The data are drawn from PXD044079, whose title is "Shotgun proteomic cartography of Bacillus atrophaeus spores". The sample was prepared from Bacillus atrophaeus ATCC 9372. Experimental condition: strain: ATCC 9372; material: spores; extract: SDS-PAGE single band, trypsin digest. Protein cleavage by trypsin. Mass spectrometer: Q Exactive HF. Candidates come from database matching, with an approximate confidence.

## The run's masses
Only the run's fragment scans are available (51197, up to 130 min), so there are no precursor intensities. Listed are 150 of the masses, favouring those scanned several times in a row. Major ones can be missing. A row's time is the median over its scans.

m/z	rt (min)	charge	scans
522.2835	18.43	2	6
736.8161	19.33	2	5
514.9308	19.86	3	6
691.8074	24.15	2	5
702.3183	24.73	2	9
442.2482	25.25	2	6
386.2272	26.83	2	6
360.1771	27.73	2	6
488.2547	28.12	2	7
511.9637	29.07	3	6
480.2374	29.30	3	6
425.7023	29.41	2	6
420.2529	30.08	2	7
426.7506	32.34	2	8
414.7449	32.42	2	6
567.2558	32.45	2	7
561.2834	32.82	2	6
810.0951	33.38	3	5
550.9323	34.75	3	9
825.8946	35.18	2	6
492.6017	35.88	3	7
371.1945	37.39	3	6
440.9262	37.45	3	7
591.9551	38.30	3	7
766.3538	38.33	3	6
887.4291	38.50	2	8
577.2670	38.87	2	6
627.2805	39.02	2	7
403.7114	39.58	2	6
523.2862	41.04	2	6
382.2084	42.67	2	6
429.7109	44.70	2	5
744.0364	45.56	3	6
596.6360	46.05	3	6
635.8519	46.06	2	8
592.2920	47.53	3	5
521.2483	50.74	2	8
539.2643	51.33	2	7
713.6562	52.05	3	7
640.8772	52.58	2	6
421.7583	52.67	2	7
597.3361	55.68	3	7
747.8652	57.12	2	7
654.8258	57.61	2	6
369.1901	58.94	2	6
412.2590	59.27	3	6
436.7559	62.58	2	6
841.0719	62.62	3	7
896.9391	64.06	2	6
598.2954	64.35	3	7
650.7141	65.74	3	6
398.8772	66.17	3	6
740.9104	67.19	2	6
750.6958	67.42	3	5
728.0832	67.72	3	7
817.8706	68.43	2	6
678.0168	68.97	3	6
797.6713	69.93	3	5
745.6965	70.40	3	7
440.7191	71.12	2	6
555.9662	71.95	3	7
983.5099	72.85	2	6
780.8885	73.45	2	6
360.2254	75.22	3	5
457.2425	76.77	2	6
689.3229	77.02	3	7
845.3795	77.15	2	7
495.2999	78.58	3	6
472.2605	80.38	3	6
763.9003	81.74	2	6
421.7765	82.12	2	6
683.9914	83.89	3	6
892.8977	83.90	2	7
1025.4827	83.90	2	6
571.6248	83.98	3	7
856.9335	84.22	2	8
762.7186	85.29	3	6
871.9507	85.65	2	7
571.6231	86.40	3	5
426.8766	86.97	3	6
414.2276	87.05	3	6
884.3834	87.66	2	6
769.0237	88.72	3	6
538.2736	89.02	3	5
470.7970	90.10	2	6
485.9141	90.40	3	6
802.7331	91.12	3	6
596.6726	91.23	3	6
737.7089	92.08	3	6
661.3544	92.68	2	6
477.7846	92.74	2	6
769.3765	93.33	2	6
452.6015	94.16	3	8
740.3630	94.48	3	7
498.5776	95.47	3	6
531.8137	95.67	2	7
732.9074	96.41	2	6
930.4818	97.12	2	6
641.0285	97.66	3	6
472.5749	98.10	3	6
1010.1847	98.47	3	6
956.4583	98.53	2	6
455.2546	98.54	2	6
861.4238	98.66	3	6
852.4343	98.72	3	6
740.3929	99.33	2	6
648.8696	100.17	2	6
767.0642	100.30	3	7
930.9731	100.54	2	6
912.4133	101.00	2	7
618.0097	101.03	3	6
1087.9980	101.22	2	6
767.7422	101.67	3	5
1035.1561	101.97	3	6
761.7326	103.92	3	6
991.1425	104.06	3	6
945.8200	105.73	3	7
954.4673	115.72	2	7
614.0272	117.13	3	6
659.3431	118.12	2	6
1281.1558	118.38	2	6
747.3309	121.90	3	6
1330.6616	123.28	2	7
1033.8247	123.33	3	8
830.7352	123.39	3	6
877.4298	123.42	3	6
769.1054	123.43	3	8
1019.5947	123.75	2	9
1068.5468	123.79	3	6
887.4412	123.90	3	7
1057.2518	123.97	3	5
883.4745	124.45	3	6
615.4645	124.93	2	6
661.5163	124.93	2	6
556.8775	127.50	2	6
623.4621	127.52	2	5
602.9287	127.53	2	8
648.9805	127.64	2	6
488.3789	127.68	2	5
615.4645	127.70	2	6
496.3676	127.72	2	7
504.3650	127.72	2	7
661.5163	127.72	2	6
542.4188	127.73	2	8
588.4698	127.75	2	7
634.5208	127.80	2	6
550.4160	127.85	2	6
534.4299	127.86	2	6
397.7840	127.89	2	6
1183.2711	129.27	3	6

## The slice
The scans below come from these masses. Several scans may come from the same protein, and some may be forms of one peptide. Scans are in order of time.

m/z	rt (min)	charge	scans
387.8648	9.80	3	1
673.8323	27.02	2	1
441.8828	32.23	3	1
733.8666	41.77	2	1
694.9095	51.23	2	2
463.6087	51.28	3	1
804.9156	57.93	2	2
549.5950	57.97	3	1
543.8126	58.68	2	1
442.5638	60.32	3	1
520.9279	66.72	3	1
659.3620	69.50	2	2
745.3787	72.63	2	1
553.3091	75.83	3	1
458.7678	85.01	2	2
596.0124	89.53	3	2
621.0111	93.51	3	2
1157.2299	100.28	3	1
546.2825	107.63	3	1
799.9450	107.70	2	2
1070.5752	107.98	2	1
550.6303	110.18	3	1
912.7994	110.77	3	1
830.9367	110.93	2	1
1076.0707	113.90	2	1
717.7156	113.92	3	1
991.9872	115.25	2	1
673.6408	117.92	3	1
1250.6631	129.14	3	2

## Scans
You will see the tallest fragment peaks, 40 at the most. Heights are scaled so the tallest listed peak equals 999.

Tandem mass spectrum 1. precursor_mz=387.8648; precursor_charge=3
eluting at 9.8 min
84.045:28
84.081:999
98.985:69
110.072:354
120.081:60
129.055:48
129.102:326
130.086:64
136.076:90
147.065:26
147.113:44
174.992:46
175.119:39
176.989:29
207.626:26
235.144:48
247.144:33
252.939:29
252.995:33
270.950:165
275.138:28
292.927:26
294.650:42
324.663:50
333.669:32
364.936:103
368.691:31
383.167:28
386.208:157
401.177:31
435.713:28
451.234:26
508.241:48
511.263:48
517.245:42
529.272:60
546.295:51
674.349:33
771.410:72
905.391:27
Suggested sequence: KYGFHGTSHK
Estimated probability: 99%
Protein: Acetate kinase (ackA, A0ABN3ZCA5)
Assignments: 147.11 (y1); 529.27 (y5); 333.67 (y6++); 435.71 (y8++); 517.25 (y9++); 508.24 (b9++); 129.10 (y1-H2O); 130.09 (y1-NH3); 511.26 (y5-H2O); 324.66 (y6-H2O++); 275.14 (b2-NH3); 383.17 (HGTS internal); 84.08 (imm. K-NH3); 110.07 (imm. H); 120.08 (imm. F); 136.08 (imm. Y)

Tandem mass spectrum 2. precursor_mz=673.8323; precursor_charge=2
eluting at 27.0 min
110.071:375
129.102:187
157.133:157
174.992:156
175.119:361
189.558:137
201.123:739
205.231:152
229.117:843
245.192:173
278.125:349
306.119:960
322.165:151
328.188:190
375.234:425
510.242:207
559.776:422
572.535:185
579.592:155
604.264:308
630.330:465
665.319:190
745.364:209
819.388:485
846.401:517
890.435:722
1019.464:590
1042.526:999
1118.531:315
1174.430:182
Suggested sequence: DIVEASKEGNER
Estimated probability: 99%
Protein: Acetate kinase (ackA, A0ABN3ZCA5)
Assignments: 175.12 (y1); 604.26 (y5); 819.39 (y7); 890.44 (y8); 1019.46 (y9); 510.24 (y9++); 1118.53 (y10); 559.78 (y10++); 229.12 (b2); 328.19 (b3); 201.12 (a2); 665.32 (precursor-NH3++)

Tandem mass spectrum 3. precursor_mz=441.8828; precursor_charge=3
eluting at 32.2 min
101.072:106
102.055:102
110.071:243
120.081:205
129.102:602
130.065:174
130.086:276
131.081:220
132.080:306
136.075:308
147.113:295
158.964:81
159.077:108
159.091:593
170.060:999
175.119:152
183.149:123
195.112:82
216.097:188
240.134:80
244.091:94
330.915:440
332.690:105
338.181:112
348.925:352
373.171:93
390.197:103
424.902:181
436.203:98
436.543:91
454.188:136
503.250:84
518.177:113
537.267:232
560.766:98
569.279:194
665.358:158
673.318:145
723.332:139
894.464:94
Suggested sequence: WNETQKFNEK
Estimated probability: 99%
Protein: Nucleotide-binding protein (BATR1942_15290, A0ABM5M1D5)
Assignments: 147.11 (y1); 390.20 (y3); 537.27 (y4); 665.36 (y5); 894.46 (y7); 569.28 (y9++); 129.10 (y1-H2O); 130.09 (y1-NH3); 373.17 (y3-NH3); 503.25 (y8-H2O++); 560.77 (y9-NH3++); 436.20 (precursor-NH3+++); 101.07 (imm. Q); 102.06 (imm. E); 120.08 (imm. F); 159.09 (imm. W)

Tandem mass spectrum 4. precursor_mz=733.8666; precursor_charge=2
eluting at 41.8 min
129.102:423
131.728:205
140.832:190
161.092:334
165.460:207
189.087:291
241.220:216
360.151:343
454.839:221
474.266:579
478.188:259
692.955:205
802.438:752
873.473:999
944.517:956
Suggested sequence: TSGNYAASLQAQQK
Estimated probability: 90%
Protein: Branched-chain-amino-acid aminotransferase (BATR1942_19840, A0ABM5M403)
Assignments: 474.27 (y4); 802.44 (y7); 873.47 (y8); 944.52 (y9); 189.09 (b2); 360.15 (b4); 129.10 (y1-H2O); 161.09 (a2)

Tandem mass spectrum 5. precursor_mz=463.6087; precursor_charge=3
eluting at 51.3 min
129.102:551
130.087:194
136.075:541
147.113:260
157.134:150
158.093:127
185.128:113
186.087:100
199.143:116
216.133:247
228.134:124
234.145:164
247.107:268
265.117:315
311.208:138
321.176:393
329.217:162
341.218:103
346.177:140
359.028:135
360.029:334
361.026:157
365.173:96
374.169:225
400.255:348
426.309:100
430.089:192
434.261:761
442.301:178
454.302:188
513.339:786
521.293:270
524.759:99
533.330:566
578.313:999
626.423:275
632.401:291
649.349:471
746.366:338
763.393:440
Suggested sequence: SKIIAINAGSSSLK
Estimated probability: 99%
Protein: Acetate kinase (ackA, A0ABN3ZCA5)
Assignments: 147.11 (y1); 434.26 (y4); 521.29 (y5); 578.31 (y6); 649.35 (y7); 763.39 (y8); 216.13 (b2); 329.22 (b3); 442.30 (b4); 513.34 (b5); 626.42 (b6); 129.10 (y1-H2O); 130.09 (y1-NH3); 746.37 (y8-NH3); 311.21 (b3-H2O); 157.13 (IA-CO internal); 158.09 (NA-CO internal); 185.13 (IA internal); 186.09 (NA internal); 228.13 (IN internal); 426.31 (KIIA internal)

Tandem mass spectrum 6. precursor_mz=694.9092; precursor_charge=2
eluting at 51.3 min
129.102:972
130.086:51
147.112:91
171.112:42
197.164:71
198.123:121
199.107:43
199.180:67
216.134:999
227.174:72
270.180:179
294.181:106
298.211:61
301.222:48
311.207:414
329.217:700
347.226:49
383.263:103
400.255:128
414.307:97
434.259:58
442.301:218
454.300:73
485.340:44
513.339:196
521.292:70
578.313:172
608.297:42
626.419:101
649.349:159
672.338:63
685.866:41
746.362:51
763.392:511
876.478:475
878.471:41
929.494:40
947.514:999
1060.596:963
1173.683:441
The same neutral mass as scan 5, in a different charge state and at about the same time. The peaks in common include scan 5's b5, b6, y1, y4, y5, y6, y7 and y8.
Suggested sequence: SKIIAINAGSSSLK
Estimated probability: 99%
Protein: Acetate kinase (ackA, A0ABN3ZCA5)
Assignments: 147.11 (y1); 347.23 (y3); 434.26 (y4); 521.29 (y5); 578.31 (y6); 649.35 (y7); 763.39 (y8); 876.48 (y9); 947.51 (y10); 1060.60 (y11); 1173.68 (y12); 216.13 (b2); 329.22 (b3); 442.30 (b4); 513.34 (b5); 626.42 (b6); 129.10 (y1-H2O); 130.09 (y1-NH3); 746.36 (y8-NH3); 929.49 (y10-H2O); 198.12 (b2-H2O); 199.11 (b2-NH3); 311.21 (b3-H2O); 301.22 (a3); 414.31 (a4); 485.34 (a5); 199.18 (II-CO internal); 227.17 (II internal); 298.21 (IIA internal)

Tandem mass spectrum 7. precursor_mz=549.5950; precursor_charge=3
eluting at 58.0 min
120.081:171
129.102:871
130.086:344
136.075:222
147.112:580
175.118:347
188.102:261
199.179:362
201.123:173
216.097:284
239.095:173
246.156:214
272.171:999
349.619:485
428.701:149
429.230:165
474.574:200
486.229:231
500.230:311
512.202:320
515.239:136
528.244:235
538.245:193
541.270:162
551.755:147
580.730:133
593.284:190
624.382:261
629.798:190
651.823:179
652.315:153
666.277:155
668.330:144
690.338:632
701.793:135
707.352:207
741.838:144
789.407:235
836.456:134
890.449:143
Suggested sequence: NTEVTDIPDHAVAVK plus a calcium ion in place of two protons (+37.947 Da), site not determined
Estimated probability: 90%
Protein: Acetate kinase (ackA, A0ABN3ZCA5)
Assignments: 147.11 (y1); 624.38 (y6); 836.46 (y8); 651.82 (y12++); 216.10 (b2); 580.73 (b10++); 129.10 (y1-H2O); 130.09 (y1-NH3); 593.28 (y11-H2O++); 188.10 (a2)

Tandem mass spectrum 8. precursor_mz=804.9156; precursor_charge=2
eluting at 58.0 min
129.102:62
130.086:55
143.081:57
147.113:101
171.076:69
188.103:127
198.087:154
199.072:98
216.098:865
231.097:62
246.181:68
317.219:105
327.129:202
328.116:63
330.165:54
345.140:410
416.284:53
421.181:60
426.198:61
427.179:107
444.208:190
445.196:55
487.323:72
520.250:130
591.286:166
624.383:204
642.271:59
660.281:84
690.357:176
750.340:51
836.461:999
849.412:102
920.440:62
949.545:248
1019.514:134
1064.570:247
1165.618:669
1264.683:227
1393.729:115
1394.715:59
Against scan 7, the neutral mass is about 37.95 Da lighter. Recurring here: scan 7's b2, y1, y6 and y8.
Suggested sequence: NTEVTDIPDHAVAVK
Estimated probability: 99%
Protein: Acetate kinase (ackA, A0ABN3ZCA5)
Assignments: 147.11 (y1); 246.18 (y2); 317.22 (y3); 416.28 (y4); 487.32 (y5); 624.38 (y6); 836.46 (y8); 949.55 (y9); 1064.57 (y10); 1165.62 (y11); 1264.68 (y12); 1393.73 (y13); 216.10 (b2); 345.14 (b3); 444.21 (b4); 660.28 (b6); 129.10 (y1-H2O); 130.09 (y1-NH3); 198.09 (b2-H2O); 199.07 (b2-NH3); 327.13 (b3-H2O); 328.12 (b3-NH3); 426.20 (b4-H2O); 427.18 (b4-NH3); 642.27 (b6-H2O); 188.10 (a2); 231.10 (TE internal); 330.17 (TEV internal); 421.18 (PDHA internal); 520.25 (PDHAV internal); 591.29 (PDHAVA internal)

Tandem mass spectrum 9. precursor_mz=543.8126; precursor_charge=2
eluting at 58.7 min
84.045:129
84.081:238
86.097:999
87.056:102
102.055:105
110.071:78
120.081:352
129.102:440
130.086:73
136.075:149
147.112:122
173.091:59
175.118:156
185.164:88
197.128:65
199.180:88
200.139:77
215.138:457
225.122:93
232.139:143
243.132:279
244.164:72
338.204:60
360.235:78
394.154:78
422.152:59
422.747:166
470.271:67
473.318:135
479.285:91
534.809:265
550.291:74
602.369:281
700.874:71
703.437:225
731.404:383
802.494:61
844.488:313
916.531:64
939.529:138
Suggested sequence: ELLEELKGR
Estimated probability: 99%
Protein: Nucleotide-binding protein (BATR1942_15290, A0ABM5M1D5)
Assignments: 175.12 (y1); 232.14 (y2); 360.24 (y3); 473.32 (y4); 602.37 (y5); 731.40 (y6); 844.49 (y7); 422.75 (y7++); 479.29 (y8++); 243.13 (b2); 225.12 (b2-H2O); 338.20 (b3-H2O); 102.06 (a1); 215.14 (a2); 534.81 (precursor-H2O++); 84.05 (imm. E-H2O); 84.08 (imm. K-NH3); 86.10 (imm. L/I)

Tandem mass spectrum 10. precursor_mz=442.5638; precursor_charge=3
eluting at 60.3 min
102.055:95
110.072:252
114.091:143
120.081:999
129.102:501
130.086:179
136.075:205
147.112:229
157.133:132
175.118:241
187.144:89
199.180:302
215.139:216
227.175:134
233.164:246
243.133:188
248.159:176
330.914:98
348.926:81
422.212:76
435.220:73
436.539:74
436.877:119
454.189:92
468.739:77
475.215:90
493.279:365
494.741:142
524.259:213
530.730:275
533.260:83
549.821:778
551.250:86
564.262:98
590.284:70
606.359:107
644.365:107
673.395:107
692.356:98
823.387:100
Suggested sequence: FLELMKESNSK
Estimated probability: 99%
Protein: Nucleotide-binding protein (BATR1942_15290, A0ABM5M1D5)
Assignments: 147.11 (y1); 435.22 (y4); 564.26 (y5); 692.36 (y6); 823.39 (y7); 468.74 (y8++); 533.26 (y9++); 590.28 (b10++); 129.10 (y1-H2O); 130.09 (y1-NH3); 524.26 (y9-H2O++); 233.16 (a2); 436.88 (precursor-NH3+++); 102.06 (imm. E); 120.08 (imm. F)

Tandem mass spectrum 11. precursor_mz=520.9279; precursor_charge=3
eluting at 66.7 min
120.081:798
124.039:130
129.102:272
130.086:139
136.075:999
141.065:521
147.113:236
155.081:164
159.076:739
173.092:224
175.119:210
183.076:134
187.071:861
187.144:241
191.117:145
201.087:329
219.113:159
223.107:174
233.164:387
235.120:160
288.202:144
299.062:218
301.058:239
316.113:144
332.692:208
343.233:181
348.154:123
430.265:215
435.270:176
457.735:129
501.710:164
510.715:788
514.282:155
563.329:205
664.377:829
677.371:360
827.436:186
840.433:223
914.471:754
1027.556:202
Suggested sequence: GEEAFISYPHSPVK
Estimated probability: 99%
Protein: Acetate kinase (ackA, A0ABN3ZCA5)
Assignments: 147.11 (y1); 343.23 (y3); 430.27 (y4); 664.38 (y6); 332.69 (y6++); 827.44 (y7); 914.47 (y8); 457.74 (y8++); 1027.56 (y9); 514.28 (y9++); 187.07 (b2); 316.11 (b3); 129.10 (y1-H2O); 130.09 (y1-NH3); 159.08 (a2); 191.12 (AF-CO internal); 219.11 (AF internal); 235.12 (PH internal); 348.15 (EAF internal); 120.08 (imm. F); 136.08 (imm. Y)
Likely also present: EAYNQFLR/2 at m/z 520.76, with 175.12 (y1); 201.09 (b2); 288.20 (y2); 435.27 (y3); 563.33 (y4); 677.37 (y5); 840.43 (y6)

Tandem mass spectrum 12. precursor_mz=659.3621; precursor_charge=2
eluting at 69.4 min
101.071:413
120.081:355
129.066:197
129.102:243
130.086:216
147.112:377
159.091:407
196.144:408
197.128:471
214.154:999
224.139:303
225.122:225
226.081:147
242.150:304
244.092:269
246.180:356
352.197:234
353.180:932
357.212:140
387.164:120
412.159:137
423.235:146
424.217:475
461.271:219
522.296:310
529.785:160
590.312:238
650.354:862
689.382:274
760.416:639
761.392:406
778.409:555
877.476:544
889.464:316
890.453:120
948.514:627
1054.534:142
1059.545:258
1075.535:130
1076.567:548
Suggested sequence: QIQAVQQFEVK
Estimated probability: 99%
Protein: Intracellular proteinase inhibitor BsuPI (BATR1942_03180, A0ABM7DW39)
Assignments: 147.11 (y1); 246.18 (y2); 522.30 (y4); 650.35 (y5); 778.41 (y6); 877.48 (y7); 948.51 (y8); 1076.57 (y9); 242.15 (b2); 129.10 (y1-H2O); 130.09 (y1-NH3); 357.21 (y3-H2O); 1059.55 (y9-NH3); 529.79 (y9-H2O++); 224.14 (b2-H2O); 225.12 (b2-NH3); 352.20 (b3-H2O); 353.18 (b3-NH3); 423.24 (b4-H2O); 424.22 (b4-NH3); 1054.53 (b9-H2O); 101.07 (a1); 214.15 (a2); 120.08 (imm. F)
Likely also present: ENWEAVESQVK/2 at m/z 659.82, with 244.09 (b2); 461.27 (y4); 590.31 (y5); 689.38 (y6); 760.42 (y7); 889.46 (y8); 1075.54 (y9)

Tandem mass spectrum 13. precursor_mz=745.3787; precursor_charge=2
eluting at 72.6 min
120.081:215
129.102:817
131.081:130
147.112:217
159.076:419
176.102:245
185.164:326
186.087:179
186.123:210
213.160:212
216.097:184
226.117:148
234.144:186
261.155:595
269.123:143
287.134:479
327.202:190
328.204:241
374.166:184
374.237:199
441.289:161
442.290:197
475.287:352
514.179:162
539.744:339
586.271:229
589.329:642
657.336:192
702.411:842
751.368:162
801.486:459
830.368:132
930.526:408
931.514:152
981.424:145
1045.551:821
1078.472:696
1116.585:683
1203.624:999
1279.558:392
Suggested sequence: TGQSADEVLNTLNK
Estimated probability: 99%
Protein: Acetate kinase (ackA, A0ABN3ZCA5)
Assignments: 147.11 (y1); 261.16 (y2); 374.24 (y3); 475.29 (y4); 589.33 (y5); 702.41 (y6); 801.49 (y7); 930.53 (y8); 1045.55 (y9); 1116.59 (y10); 1203.62 (y11); 159.08 (b2); 287.13 (b3); 374.17 (b4); 129.10 (y1-H2O); 657.34 (y12-H2O++); 269.12 (b3-H2O); 131.08 (a2); 186.09 (GQ internal); 216.10 (QS internal); 327.20 (VLN internal)
Likely also present: LVSNPDDDISFNR/2 at m/z 746.35, with 213.16 (b2); 751.37 (y6); 981.42 (y8); 1078.47 (y9); 1279.56 (y11)

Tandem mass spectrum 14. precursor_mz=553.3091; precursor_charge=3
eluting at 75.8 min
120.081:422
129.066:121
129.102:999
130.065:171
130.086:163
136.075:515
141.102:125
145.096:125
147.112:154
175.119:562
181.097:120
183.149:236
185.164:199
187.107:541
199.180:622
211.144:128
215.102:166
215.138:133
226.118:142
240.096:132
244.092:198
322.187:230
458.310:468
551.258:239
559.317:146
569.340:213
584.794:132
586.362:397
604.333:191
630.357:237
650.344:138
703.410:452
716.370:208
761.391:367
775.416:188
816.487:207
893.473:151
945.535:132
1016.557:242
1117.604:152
Suggested sequence: no peptide assigned

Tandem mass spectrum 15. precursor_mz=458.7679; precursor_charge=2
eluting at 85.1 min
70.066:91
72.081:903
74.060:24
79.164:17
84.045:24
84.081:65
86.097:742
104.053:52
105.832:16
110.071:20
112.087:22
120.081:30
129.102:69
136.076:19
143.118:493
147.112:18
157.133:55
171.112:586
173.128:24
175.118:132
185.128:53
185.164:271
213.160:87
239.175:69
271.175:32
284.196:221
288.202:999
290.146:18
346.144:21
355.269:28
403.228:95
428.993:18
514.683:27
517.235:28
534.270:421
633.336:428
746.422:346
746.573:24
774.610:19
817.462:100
Suggested sequence: VALVMDLR
Estimated probability: 99%
Protein: Nucleotide-binding protein (BATR1942_15290, A0ABM5M1D5)
Assignments: 175.12 (y1); 288.20 (y2); 403.23 (y3); 534.27 (y4); 633.34 (y5); 746.42 (y6); 817.46 (y7); 171.11 (b2); 284.20 (b3); 271.18 (y2-NH3); 143.12 (a2); 157.13 (AL-CO internal); 185.13 (AL internal); 185.16 (LV-CO internal); 213.16 (LV internal); 346.14 (VMD internal); 72.08 (imm. V); 86.10 (imm. L/I); 104.05 (imm. M); 112.09 (imm. R-NH3)

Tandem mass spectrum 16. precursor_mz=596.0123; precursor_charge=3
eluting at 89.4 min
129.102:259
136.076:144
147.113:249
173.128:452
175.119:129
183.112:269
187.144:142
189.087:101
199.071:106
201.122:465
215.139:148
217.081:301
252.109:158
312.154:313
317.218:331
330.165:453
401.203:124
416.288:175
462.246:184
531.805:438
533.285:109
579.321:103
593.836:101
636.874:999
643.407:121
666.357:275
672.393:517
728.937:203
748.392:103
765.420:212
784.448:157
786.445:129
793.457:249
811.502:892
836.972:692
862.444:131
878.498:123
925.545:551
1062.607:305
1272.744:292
Suggested sequence: ISELAPLHNPANIVGIK
Estimated probability: 99%
Protein: Acetate kinase (ackA, A0ABN3ZCA5)
Assignments: 147.11 (y1); 317.22 (y3); 416.29 (y4); 643.41 (y6); 811.50 (y8); 925.55 (y9); 1062.61 (y10); 531.81 (y10++); 1272.74 (y12); 636.87 (y12++); 672.39 (y13++); 728.94 (y14++); 793.46 (y15++); 836.97 (y16++); 201.12 (b2); 330.17 (b3); 129.10 (y1-H2O); 784.45 (y15-H2O++); 183.11 (b2-H2O); 312.15 (b3-H2O); 173.13 (a2); 189.09 (SE-CO internal); 199.07 (SE-H2O internal); 217.08 (SE internal); 252.11 (HN internal); 401.20 (SELA internal); 462.25 (PLHN internal)

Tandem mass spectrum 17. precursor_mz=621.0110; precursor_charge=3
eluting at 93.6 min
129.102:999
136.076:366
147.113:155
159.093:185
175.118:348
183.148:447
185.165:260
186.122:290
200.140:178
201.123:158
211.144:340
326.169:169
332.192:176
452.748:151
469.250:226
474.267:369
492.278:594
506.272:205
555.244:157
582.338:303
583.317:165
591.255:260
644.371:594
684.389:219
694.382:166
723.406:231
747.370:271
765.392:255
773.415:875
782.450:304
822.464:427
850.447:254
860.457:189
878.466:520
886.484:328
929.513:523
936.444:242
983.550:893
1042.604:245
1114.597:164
Suggested sequence: SHPLATTGLPLEGIGIER
Estimated probability: 90%
Protein: Nucleotide-binding protein (BATR1942_15290, A0ABM5M1D5)
Assignments: 175.12 (y1); 474.27 (y4); 644.37 (y6); 773.42 (y7); 983.55 (y9); 492.28 (y9++); 506.27 (b5); 765.39 (b8); 878.47 (b9); 694.38 (b14++); 747.37 (b8-H2O); 860.46 (b9-H2O); 183.15 (PL-CO internal); 211.14 (PL internal)

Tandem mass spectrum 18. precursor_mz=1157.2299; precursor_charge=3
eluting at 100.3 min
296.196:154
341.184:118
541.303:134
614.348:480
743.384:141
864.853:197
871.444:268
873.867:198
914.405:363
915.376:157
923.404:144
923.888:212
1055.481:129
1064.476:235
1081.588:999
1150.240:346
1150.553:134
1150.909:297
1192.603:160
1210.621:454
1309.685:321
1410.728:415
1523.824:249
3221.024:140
Suggested sequence: ESEPDKEVSGGMENQEVVLTVEPIQEPEQIK via the M+2 peak
Estimated probability: 85%
Also possible: ESEPDKEVSGGMEN(+0.98)QEVVLTVEPIQEPEQIK via the M+1 peak - 5%
Protein: Intracellular proteinase inhibitor BsuPI (BATR1942_03180, A0ABM7DW39)
Assignments (best match): 614.35 (y5); 743.38 (y6); 871.44 (y7); 1081.59 (y9); 541.30 (y9++); 1210.62 (y10); 1309.69 (y11); 1410.73 (y12); 1523.82 (y13); 914.41 (b8); 873.87 (b16++); 923.40 (b17++); 1192.60 (y10-H2O); 864.85 (b16-H2O++); 1150.55 (precursor-H2O+++); 1150.91 (precursor-NH3+++)

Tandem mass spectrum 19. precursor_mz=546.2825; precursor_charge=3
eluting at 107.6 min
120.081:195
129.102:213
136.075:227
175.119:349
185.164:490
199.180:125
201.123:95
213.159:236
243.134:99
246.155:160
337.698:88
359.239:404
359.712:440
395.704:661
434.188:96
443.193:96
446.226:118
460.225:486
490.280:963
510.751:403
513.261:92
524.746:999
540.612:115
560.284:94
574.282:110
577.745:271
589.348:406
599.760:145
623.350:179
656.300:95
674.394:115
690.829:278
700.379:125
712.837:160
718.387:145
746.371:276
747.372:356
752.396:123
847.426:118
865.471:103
Suggested sequence: VIIIPTDEEVMIAR, carrying a calcium ion in place of two protons (+37.947 Da) at an undetermined site
Estimated probability: 90%
Protein: Acetate kinase (ackA, A0ABN3ZCA5)
Assignments: 175.12 (y1); 246.16 (y2); 359.24 (y3); 490.28 (y4); 589.35 (y5); 718.39 (y6); 847.43 (y7); 599.76 (y10++); 656.30 (y11++); 712.84 (y12++); 513.26 (y13+++); 213.16 (b2); 700.38 (y6-H2O); 185.16 (a2)

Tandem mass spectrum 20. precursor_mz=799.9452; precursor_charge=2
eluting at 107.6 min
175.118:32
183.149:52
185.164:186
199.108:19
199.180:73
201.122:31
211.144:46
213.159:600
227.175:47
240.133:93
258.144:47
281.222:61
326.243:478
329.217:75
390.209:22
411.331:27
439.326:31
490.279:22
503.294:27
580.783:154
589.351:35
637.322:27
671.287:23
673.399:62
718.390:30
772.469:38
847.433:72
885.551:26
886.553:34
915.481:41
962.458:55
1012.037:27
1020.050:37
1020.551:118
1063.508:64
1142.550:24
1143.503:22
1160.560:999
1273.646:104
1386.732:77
Compared with scan 19, this peptide measures about 37.95 Da lighter. Recurring here: that scan's b2, y1, y4, y5, y6 and y7. Moved by the same mass, divided by the ion's charge: scan 19's y10++ to 580.78, y11++ to 637.32.
Suggested sequence: VIIIPTDEEVMIAR
Estimated probability: 99%
Protein: Acetate kinase (ackA, A0ABN3ZCA5)
Assignments: 175.12 (y1); 490.28 (y4); 589.35 (y5); 718.39 (y6); 847.43 (y7); 962.46 (y8); 1063.51 (y9); 1160.56 (y10); 580.78 (y10++); 1273.65 (y11); 637.32 (y11++); 1386.73 (y12); 213.16 (b2); 326.24 (b3); 439.33 (b4); 1142.55 (y10-H2O); 185.16 (a2); 411.33 (a4); 183.15 (IP-CO internal); 199.11 (PT internal); 199.18 (II-CO internal); 211.14 (IP internal); 227.18 (II internal); 671.29 (PTDEEV internal)
Likely also present: ISGVPIVDNNEDQKLVGIITNR/3 at m/z 798.77, with 201.12 (b2); 258.14 (b3); 390.21 (y3); 503.29 (y4); 673.40 (y6); 772.47 (y7); 885.55 (y8)

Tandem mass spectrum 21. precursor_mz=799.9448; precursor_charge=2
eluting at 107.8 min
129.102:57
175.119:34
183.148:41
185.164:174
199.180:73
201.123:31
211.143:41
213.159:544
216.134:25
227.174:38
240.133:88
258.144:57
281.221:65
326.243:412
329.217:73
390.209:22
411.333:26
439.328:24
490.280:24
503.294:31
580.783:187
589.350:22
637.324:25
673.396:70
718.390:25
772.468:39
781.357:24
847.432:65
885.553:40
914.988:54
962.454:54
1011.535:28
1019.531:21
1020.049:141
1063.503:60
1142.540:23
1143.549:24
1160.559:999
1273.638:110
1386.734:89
Same precursor as scan 20 and at about the same time. Shared peaks include that scan's y7, y8, y9, y10, y10++, y11, y11++ and y12.
Suggested sequence: VIIIPTDEEVMIAR
Estimated probability: 99%
Protein: Acetate kinase (ackA, A0ABN3ZCA5)
Assignments: 175.12 (y1); 490.28 (y4); 589.35 (y5); 718.39 (y6); 847.43 (y7); 962.45 (y8); 1063.50 (y9); 1160.56 (y10); 580.78 (y10++); 1273.64 (y11); 637.32 (y11++); 1386.73 (y12); 213.16 (b2); 326.24 (b3); 439.33 (b4); 1142.54 (y10-H2O); 185.16 (a2); 411.33 (a4); 183.15 (IP-CO internal); 199.18 (II-CO internal); 211.14 (IP internal); 227.17 (II internal); 1143.55 (y10-H2O 13C)
Likely also present: ISGVPIVDNNEDQKLVGIITNR/3 at m/z 798.77, with 201.12 (b2); 258.14 (b3); 390.21 (y3); 503.29 (y4); 673.40 (y6); 772.47 (y7); 885.55 (y8)

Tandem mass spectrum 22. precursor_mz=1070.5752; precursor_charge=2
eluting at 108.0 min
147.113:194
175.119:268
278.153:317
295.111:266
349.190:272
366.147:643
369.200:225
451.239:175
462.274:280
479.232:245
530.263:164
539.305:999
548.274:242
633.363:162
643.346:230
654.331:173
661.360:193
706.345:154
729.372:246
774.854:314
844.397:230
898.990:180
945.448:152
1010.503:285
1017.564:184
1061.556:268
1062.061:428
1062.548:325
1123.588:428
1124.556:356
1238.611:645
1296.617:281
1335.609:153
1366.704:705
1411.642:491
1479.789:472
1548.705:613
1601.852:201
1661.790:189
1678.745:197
Suggested sequence: LTEFGIIKDLNEIDGIGHR
Estimated probability: 99%
Protein: Acetate kinase (ackA, A0ABN3ZCA5)
Assignments: 175.12 (y1); 369.20 (y3); 539.31 (y5); 654.33 (y6); 1010.50 (y9); 1123.59 (y10); 1238.61 (y11); 1366.70 (y12); 1479.79 (y13); 898.99 (y16++); 548.27 (b5); 661.36 (b6); 1017.56 (b9); 1601.85 (b14); 530.26 (b5-H2O); 643.35 (b6-H2O); 633.36 (a6); 1061.56 (precursor-H2O++); 1062.06 (precursor-NH3++)
Likely also present: YMALLHDTASMTVEDLAMK/2 at m/z 1070.51, with 147.11 (y1); 278.15 (y2); 295.11 (b2); 349.19 (y3); 366.15 (b3); 462.27 (y4); 479.23 (b4); 706.35 (y6); 729.37 (b6); 945.45 (b8); 1296.62 (y12); 1335.61 (b12); 1411.64 (y13); 1548.71 (y14); 1661.79 (y15); 1678.75 (b15)

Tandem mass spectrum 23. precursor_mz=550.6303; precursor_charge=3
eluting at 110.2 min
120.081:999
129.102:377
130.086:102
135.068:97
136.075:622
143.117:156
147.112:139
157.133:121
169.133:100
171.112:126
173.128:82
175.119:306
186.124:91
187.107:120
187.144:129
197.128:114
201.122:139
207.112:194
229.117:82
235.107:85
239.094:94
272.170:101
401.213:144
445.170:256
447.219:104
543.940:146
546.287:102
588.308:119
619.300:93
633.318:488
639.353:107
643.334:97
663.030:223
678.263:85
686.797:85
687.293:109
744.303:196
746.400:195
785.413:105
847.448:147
Suggested sequence: IGIADSVFTISVNGEK
Estimated probability: 90%
Protein: Acetate kinase (ackA, A0ABN3ZCA5)
Assignments: 147.11 (y1); 447.22 (y4); 546.29 (y5); 633.32 (y6); 746.40 (y7); 847.45 (y8); 171.11 (b2); 129.10 (y1-H2O); 130.09 (y1-NH3); 785.41 (b8-H2O); 143.12 (a2); 120.08 (imm. F)

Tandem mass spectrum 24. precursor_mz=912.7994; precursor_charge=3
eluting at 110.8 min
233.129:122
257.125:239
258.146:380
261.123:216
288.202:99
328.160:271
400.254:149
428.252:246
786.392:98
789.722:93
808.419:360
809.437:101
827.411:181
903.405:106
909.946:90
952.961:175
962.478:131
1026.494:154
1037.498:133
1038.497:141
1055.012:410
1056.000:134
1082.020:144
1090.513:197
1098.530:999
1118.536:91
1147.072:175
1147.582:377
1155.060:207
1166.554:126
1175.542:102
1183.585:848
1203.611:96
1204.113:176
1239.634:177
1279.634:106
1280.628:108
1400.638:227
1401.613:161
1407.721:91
Suggested sequence: SGLLGISGFSSDLRDIVEASKEGNER
Estimated probability: 90%
Protein: Acetate kinase (ackA, A0ABN3ZCA5)
Assignments: 1118.54 (y10); 808.42 (y14++); 952.96 (y17++); 1026.49 (y18++); 1055.01 (y19++); 1098.53 (y20++); 1155.06 (y21++); 1183.59 (y22++); 258.15 (b3); 428.25 (b5); 400.25 (a5)

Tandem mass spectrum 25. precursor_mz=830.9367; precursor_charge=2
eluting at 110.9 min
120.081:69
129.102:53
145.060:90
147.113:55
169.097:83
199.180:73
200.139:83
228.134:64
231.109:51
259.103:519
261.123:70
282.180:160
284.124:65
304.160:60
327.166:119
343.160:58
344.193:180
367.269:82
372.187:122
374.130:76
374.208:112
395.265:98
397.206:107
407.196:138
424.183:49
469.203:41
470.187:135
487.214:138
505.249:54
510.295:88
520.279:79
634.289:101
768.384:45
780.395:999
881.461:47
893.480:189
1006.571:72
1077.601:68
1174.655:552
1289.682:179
Suggested sequence: SGNIDPALIPYIMEK
Estimated probability: 99%
Protein: Acetate kinase (ackA, A0ABN3ZCA5)
Assignments: 147.11 (y1); 407.20 (y3); 520.28 (y4); 780.40 (y6); 893.48 (y7); 1006.57 (y8); 1077.60 (y9); 1174.66 (y10); 1289.68 (y11); 145.06 (b2); 259.10 (b3); 372.19 (b4); 487.21 (b5); 768.38 (b8); 129.10 (y1-H2O); 469.20 (b5-H2O); 470.19 (b5-NH3); 231.11 (a3); 344.19 (a4); 169.10 (PA internal); 200.14 (NI-CO internal); 228.13 (NI internal); 261.12 (PY internal); 282.18 (PAL internal); 284.12 (DPA internal); 343.16 (NID internal); 374.21 (IPY internal); 395.27 (PALI internal); 397.21 (IDPA internal); 505.25 (PYIM internal); 634.29 (PYIME internal)

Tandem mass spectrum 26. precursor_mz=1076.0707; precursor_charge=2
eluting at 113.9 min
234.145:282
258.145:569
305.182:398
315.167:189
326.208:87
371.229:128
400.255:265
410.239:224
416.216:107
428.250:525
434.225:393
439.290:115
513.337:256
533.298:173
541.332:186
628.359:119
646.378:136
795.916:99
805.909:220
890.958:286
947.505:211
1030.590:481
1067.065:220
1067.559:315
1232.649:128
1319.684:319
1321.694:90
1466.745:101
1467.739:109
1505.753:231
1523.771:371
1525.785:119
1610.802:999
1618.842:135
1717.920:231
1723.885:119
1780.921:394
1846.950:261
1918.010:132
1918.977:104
Against scan 24, the neutral mass is about 585.25 Da lighter. The peaks in common include scan 24's b3 and b5. Moved by the same mass, divided by the ion's charge: that scan's y10 to 533.30 (y5 here), y20++ to 805.91 (y15++ here), y22++ to 890.96 (y17++ here).
Suggested sequence: SGLLGISGFSSDLRDIVEASK
Estimated probability: 99%
Protein: Acetate kinase (ackA, A0ABN3ZCA5)
Assignments: 234.15 (y2); 305.18 (y3); 434.23 (y4); 533.30 (y5); 646.38 (y6); 1030.59 (y9); 1232.65 (y11); 1319.68 (y12); 1466.75 (y13); 1523.77 (y14); 1610.80 (y15); 805.91 (y15++); 1723.89 (y16); 1780.92 (y17); 890.96 (y17++); 947.51 (y18++); 258.15 (b3); 371.23 (b4); 428.25 (b5); 541.33 (b6); 628.36 (b7); 1505.75 (b15); 1618.84 (b16); 1717.92 (b17); 1846.95 (b18); 1918.01 (b19); 416.22 (y4-H2O); 410.24 (b5-H2O); 400.26 (a5); 513.34 (a6); 1067.07 (precursor-H2O++); 1067.56 (precursor-NH3++); 315.17 (GISG internal); 1467.74 (y13 13C)

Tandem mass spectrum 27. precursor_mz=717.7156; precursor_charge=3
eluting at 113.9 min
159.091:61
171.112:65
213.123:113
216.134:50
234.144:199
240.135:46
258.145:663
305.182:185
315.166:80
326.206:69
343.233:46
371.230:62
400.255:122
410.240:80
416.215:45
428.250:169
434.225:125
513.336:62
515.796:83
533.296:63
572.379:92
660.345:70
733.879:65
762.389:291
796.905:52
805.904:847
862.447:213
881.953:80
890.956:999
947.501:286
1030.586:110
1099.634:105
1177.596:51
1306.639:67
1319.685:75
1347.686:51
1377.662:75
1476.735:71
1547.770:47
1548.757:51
Same neutral mass as scan 26, in a different charge state and at about the same time. The peaks in common include scan 26's y3, y4, y5, y9, y12, y15++, y17++ and y18++.
Suggested sequence: SGLLGISGFSSDLRDIVEASK
Estimated probability: 99%
Protein: Acetate kinase (ackA, A0ABN3ZCA5)
Assignments: 234.14 (y2); 305.18 (y3); 434.23 (y4); 533.30 (y5); 1030.59 (y9); 515.80 (y9++); 1319.69 (y12); 660.35 (y12++); 733.88 (y13++); 762.39 (y14++); 805.90 (y15++); 862.45 (y16++); 890.96 (y17++); 947.50 (y18++); 258.15 (b3); 371.23 (b4); 428.25 (b5); 216.13 (y2-H2O); 416.22 (y4-H2O); 796.91 (y15-H2O++); 881.95 (y17-H2O++); 240.14 (b3-H2O); 410.24 (b5-H2O); 343.23 (a4); 400.26 (a5); 171.11 (GL internal); 315.17 (GISG internal)

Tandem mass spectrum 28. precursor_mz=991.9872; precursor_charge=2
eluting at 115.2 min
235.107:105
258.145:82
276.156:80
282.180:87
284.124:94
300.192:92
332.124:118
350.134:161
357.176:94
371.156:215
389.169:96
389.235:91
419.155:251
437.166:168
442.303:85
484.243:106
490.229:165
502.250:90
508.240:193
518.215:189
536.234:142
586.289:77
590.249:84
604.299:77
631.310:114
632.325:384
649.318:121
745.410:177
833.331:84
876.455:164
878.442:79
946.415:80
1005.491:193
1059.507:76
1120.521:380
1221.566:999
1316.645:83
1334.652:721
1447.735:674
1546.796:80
Suggested sequence: FSDSVLLTDEMINEIEK
Estimated probability: 99%
Protein: Acetate kinase (ackA, A0ABN3ZCA5)
Assignments: 276.16 (y2); 389.24 (y3); 632.33 (y5); 745.41 (y6); 876.46 (y7); 1005.49 (y8); 1120.52 (y9); 1221.57 (y10); 1334.65 (y11); 1447.74 (y12); 1546.80 (y13); 235.11 (b2); 350.13 (b3); 437.17 (b4); 536.23 (b5); 649.32 (b6); 258.15 (y2-H2O); 1316.65 (y11-H2O); 332.12 (b3-H2O); 419.16 (b4-H2O); 631.31 (b6-H2O); 508.24 (a5); 282.18 (SVL-H2O internal); 300.19 (SVL internal); 357.18 (INE internal); 389.17 (SDSV internal)

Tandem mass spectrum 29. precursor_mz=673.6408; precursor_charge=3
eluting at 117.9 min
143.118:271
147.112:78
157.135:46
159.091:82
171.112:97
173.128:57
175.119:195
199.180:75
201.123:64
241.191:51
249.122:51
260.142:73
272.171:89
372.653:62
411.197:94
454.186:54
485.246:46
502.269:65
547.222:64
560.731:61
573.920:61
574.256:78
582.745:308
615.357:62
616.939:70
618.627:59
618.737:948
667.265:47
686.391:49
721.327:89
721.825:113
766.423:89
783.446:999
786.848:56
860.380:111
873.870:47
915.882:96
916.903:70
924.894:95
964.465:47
Suggested sequence: GLEFMGVYWDPALNNVR plus a calcium ion in place of two protons (+37.947 Da), site not determined
Estimated probability: 90%
Protein: Acetate kinase (ackA, A0ABN3ZCA5)
Assignments: 175.12 (y1); 502.27 (y4); 615.36 (y5); 686.39 (y6); 783.45 (y7); 721.33 (y12++); 786.85 (y13++); 860.38 (y14++); 573.92 (y14+++); 924.89 (y15++); 616.94 (y15+++); 171.11 (b2); 485.25 (y4-NH3); 766.42 (y7-NH3); 915.88 (y15-H2O++); 143.12 (a2); 159.09 (imm. W); 574.26 (y14+++ 13C); 721.83 (y12++ 13C)

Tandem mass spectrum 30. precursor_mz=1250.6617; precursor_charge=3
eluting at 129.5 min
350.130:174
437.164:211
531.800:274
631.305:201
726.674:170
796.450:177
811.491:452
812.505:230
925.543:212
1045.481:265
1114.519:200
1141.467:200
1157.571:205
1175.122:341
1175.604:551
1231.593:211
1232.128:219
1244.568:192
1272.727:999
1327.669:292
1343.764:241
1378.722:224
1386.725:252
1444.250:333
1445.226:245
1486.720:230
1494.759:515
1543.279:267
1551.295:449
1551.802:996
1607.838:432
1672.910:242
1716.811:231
Against scan 16, the neutral mass is about 1963.95 Da heavier. Recurring here: scan 16's y8, y9, y10++ and y12.
Suggested sequence: FSDSVLLTDEMINEIEKISELAPLHNPANIVGIK
Estimated probability: 90%
Protein: Acetate kinase (ackA, A0ABN3ZCA5)
Assignments: 811.49 (y8); 925.54 (y9); 531.80 (y10++); 1272.73 (y12); 1343.76 (y13); 1672.91 (y16); 1386.73 (y25++); 1444.25 (y26++); 1494.76 (y27++); 1551.30 (y28++); 1607.84 (y29++); 350.13 (b3); 437.16 (b4); 631.31 (b6-H2O); 1551.80 (y28++ 13C)

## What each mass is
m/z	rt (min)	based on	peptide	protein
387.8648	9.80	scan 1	KYGFHGTSHK	ackA
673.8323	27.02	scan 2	DIVEASKEGNER	ackA
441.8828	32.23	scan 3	WNETQKFNEK	Nucleotide-binding protein (A0ABM5M1D5)
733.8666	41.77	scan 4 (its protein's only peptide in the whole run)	TSGNYAASLQAQQK	Branched-chain-amino-acid aminotransferase (A0ABM5M403) (rests on one peptide)
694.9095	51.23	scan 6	SKIIAINAGSSSLK	ackA
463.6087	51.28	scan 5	SKIIAINAGSSSLK	ackA
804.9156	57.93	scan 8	NTEVTDIPDHAVAVK	ackA
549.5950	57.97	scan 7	NTEVTDIPDHAVAVK and a calcium ion in place of two protons (+37.947 Da), position not fixed by the fragments	ackA
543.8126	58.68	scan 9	ELLEELKGR	Nucleotide-binding protein (A0ABM5M1D5)
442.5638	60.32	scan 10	FLELMKESNSK	Nucleotide-binding protein (A0ABM5M1D5)
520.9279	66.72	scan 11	GEEAFISYPHSPVK	ackA
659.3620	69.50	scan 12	QIQAVQQFEVK	Intracellular proteinase inhibitor BsuPI (A0ABM7DW39)
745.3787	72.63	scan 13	TGQSADEVLNTLNK	ackA
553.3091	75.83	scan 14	no label	-
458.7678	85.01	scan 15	VALVMDLR	Nucleotide-binding protein (A0ABM5M1D5)
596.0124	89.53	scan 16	ISELAPLHNPANIVGIK	ackA
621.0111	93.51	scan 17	SHPLATTGLPLEGIGIER	Nucleotide-binding protein (A0ABM5M1D5)
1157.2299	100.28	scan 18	ESEPDKEVSGGMENQEVVLTVEPIQEPEQIK via the M+2 peak	Intracellular proteinase inhibitor BsuPI (A0ABM7DW39)
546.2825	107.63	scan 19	VIIIPTDEEVMIAR, carrying a calcium ion in place of two protons (+37.947 Da) at an undetermined site	ackA
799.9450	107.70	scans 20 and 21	VIIIPTDEEVMIAR	ackA
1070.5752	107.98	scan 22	LTEFGIIKDLNEIDGIGHR	ackA
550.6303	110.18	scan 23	IGIADSVFTISVNGEK	ackA
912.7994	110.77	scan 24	SGLLGISGFSSDLRDIVEASKEGNER	ackA
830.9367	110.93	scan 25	SGNIDPALIPYIMEK	ackA
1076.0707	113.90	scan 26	SGLLGISGFSSDLRDIVEASK	ackA
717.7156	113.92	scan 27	SGLLGISGFSSDLRDIVEASK	ackA
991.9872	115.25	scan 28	FSDSVLLTDEMINEIEK	ackA
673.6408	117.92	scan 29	GLEFMGVYWDPALNNVR with a calcium ion in place of two protons (+37.947 Da); the site is not settled	ackA
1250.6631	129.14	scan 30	FSDSVLLTDEMINEIEKISELAPLHNPANIVGIK	ackA

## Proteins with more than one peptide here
- Scans 1, 2, 5, 6, 7, 8, 11, 13, 16, 19, 20, 21, 22, 23, 24, 25, 26, 27, 28, 29 and 30: 16 peptides of Acetate kinase (ackA, A0ABN3ZCA5). These scans cover residues 2-15, 35-65, 71-89, 97-130, 174-183, 240-268, 270-295 and 344-388 of its 395 residues.
- Scans 3, 9, 10, 15 and 17: 5 peptides of Nucleotide-binding protein (BATR1942_15290, A0ABM5M1D5). These scans cover residues 48-58, 62-69, 114-140 and 223-232 of its 295 residues.
- Scans 12 and 18: 2 peptides of Intracellular proteinase inhibitor BsuPI (BATR1942_03180, A0ABM7DW39). These scans cover residues 21-51 and 140-150 of its 150 residues.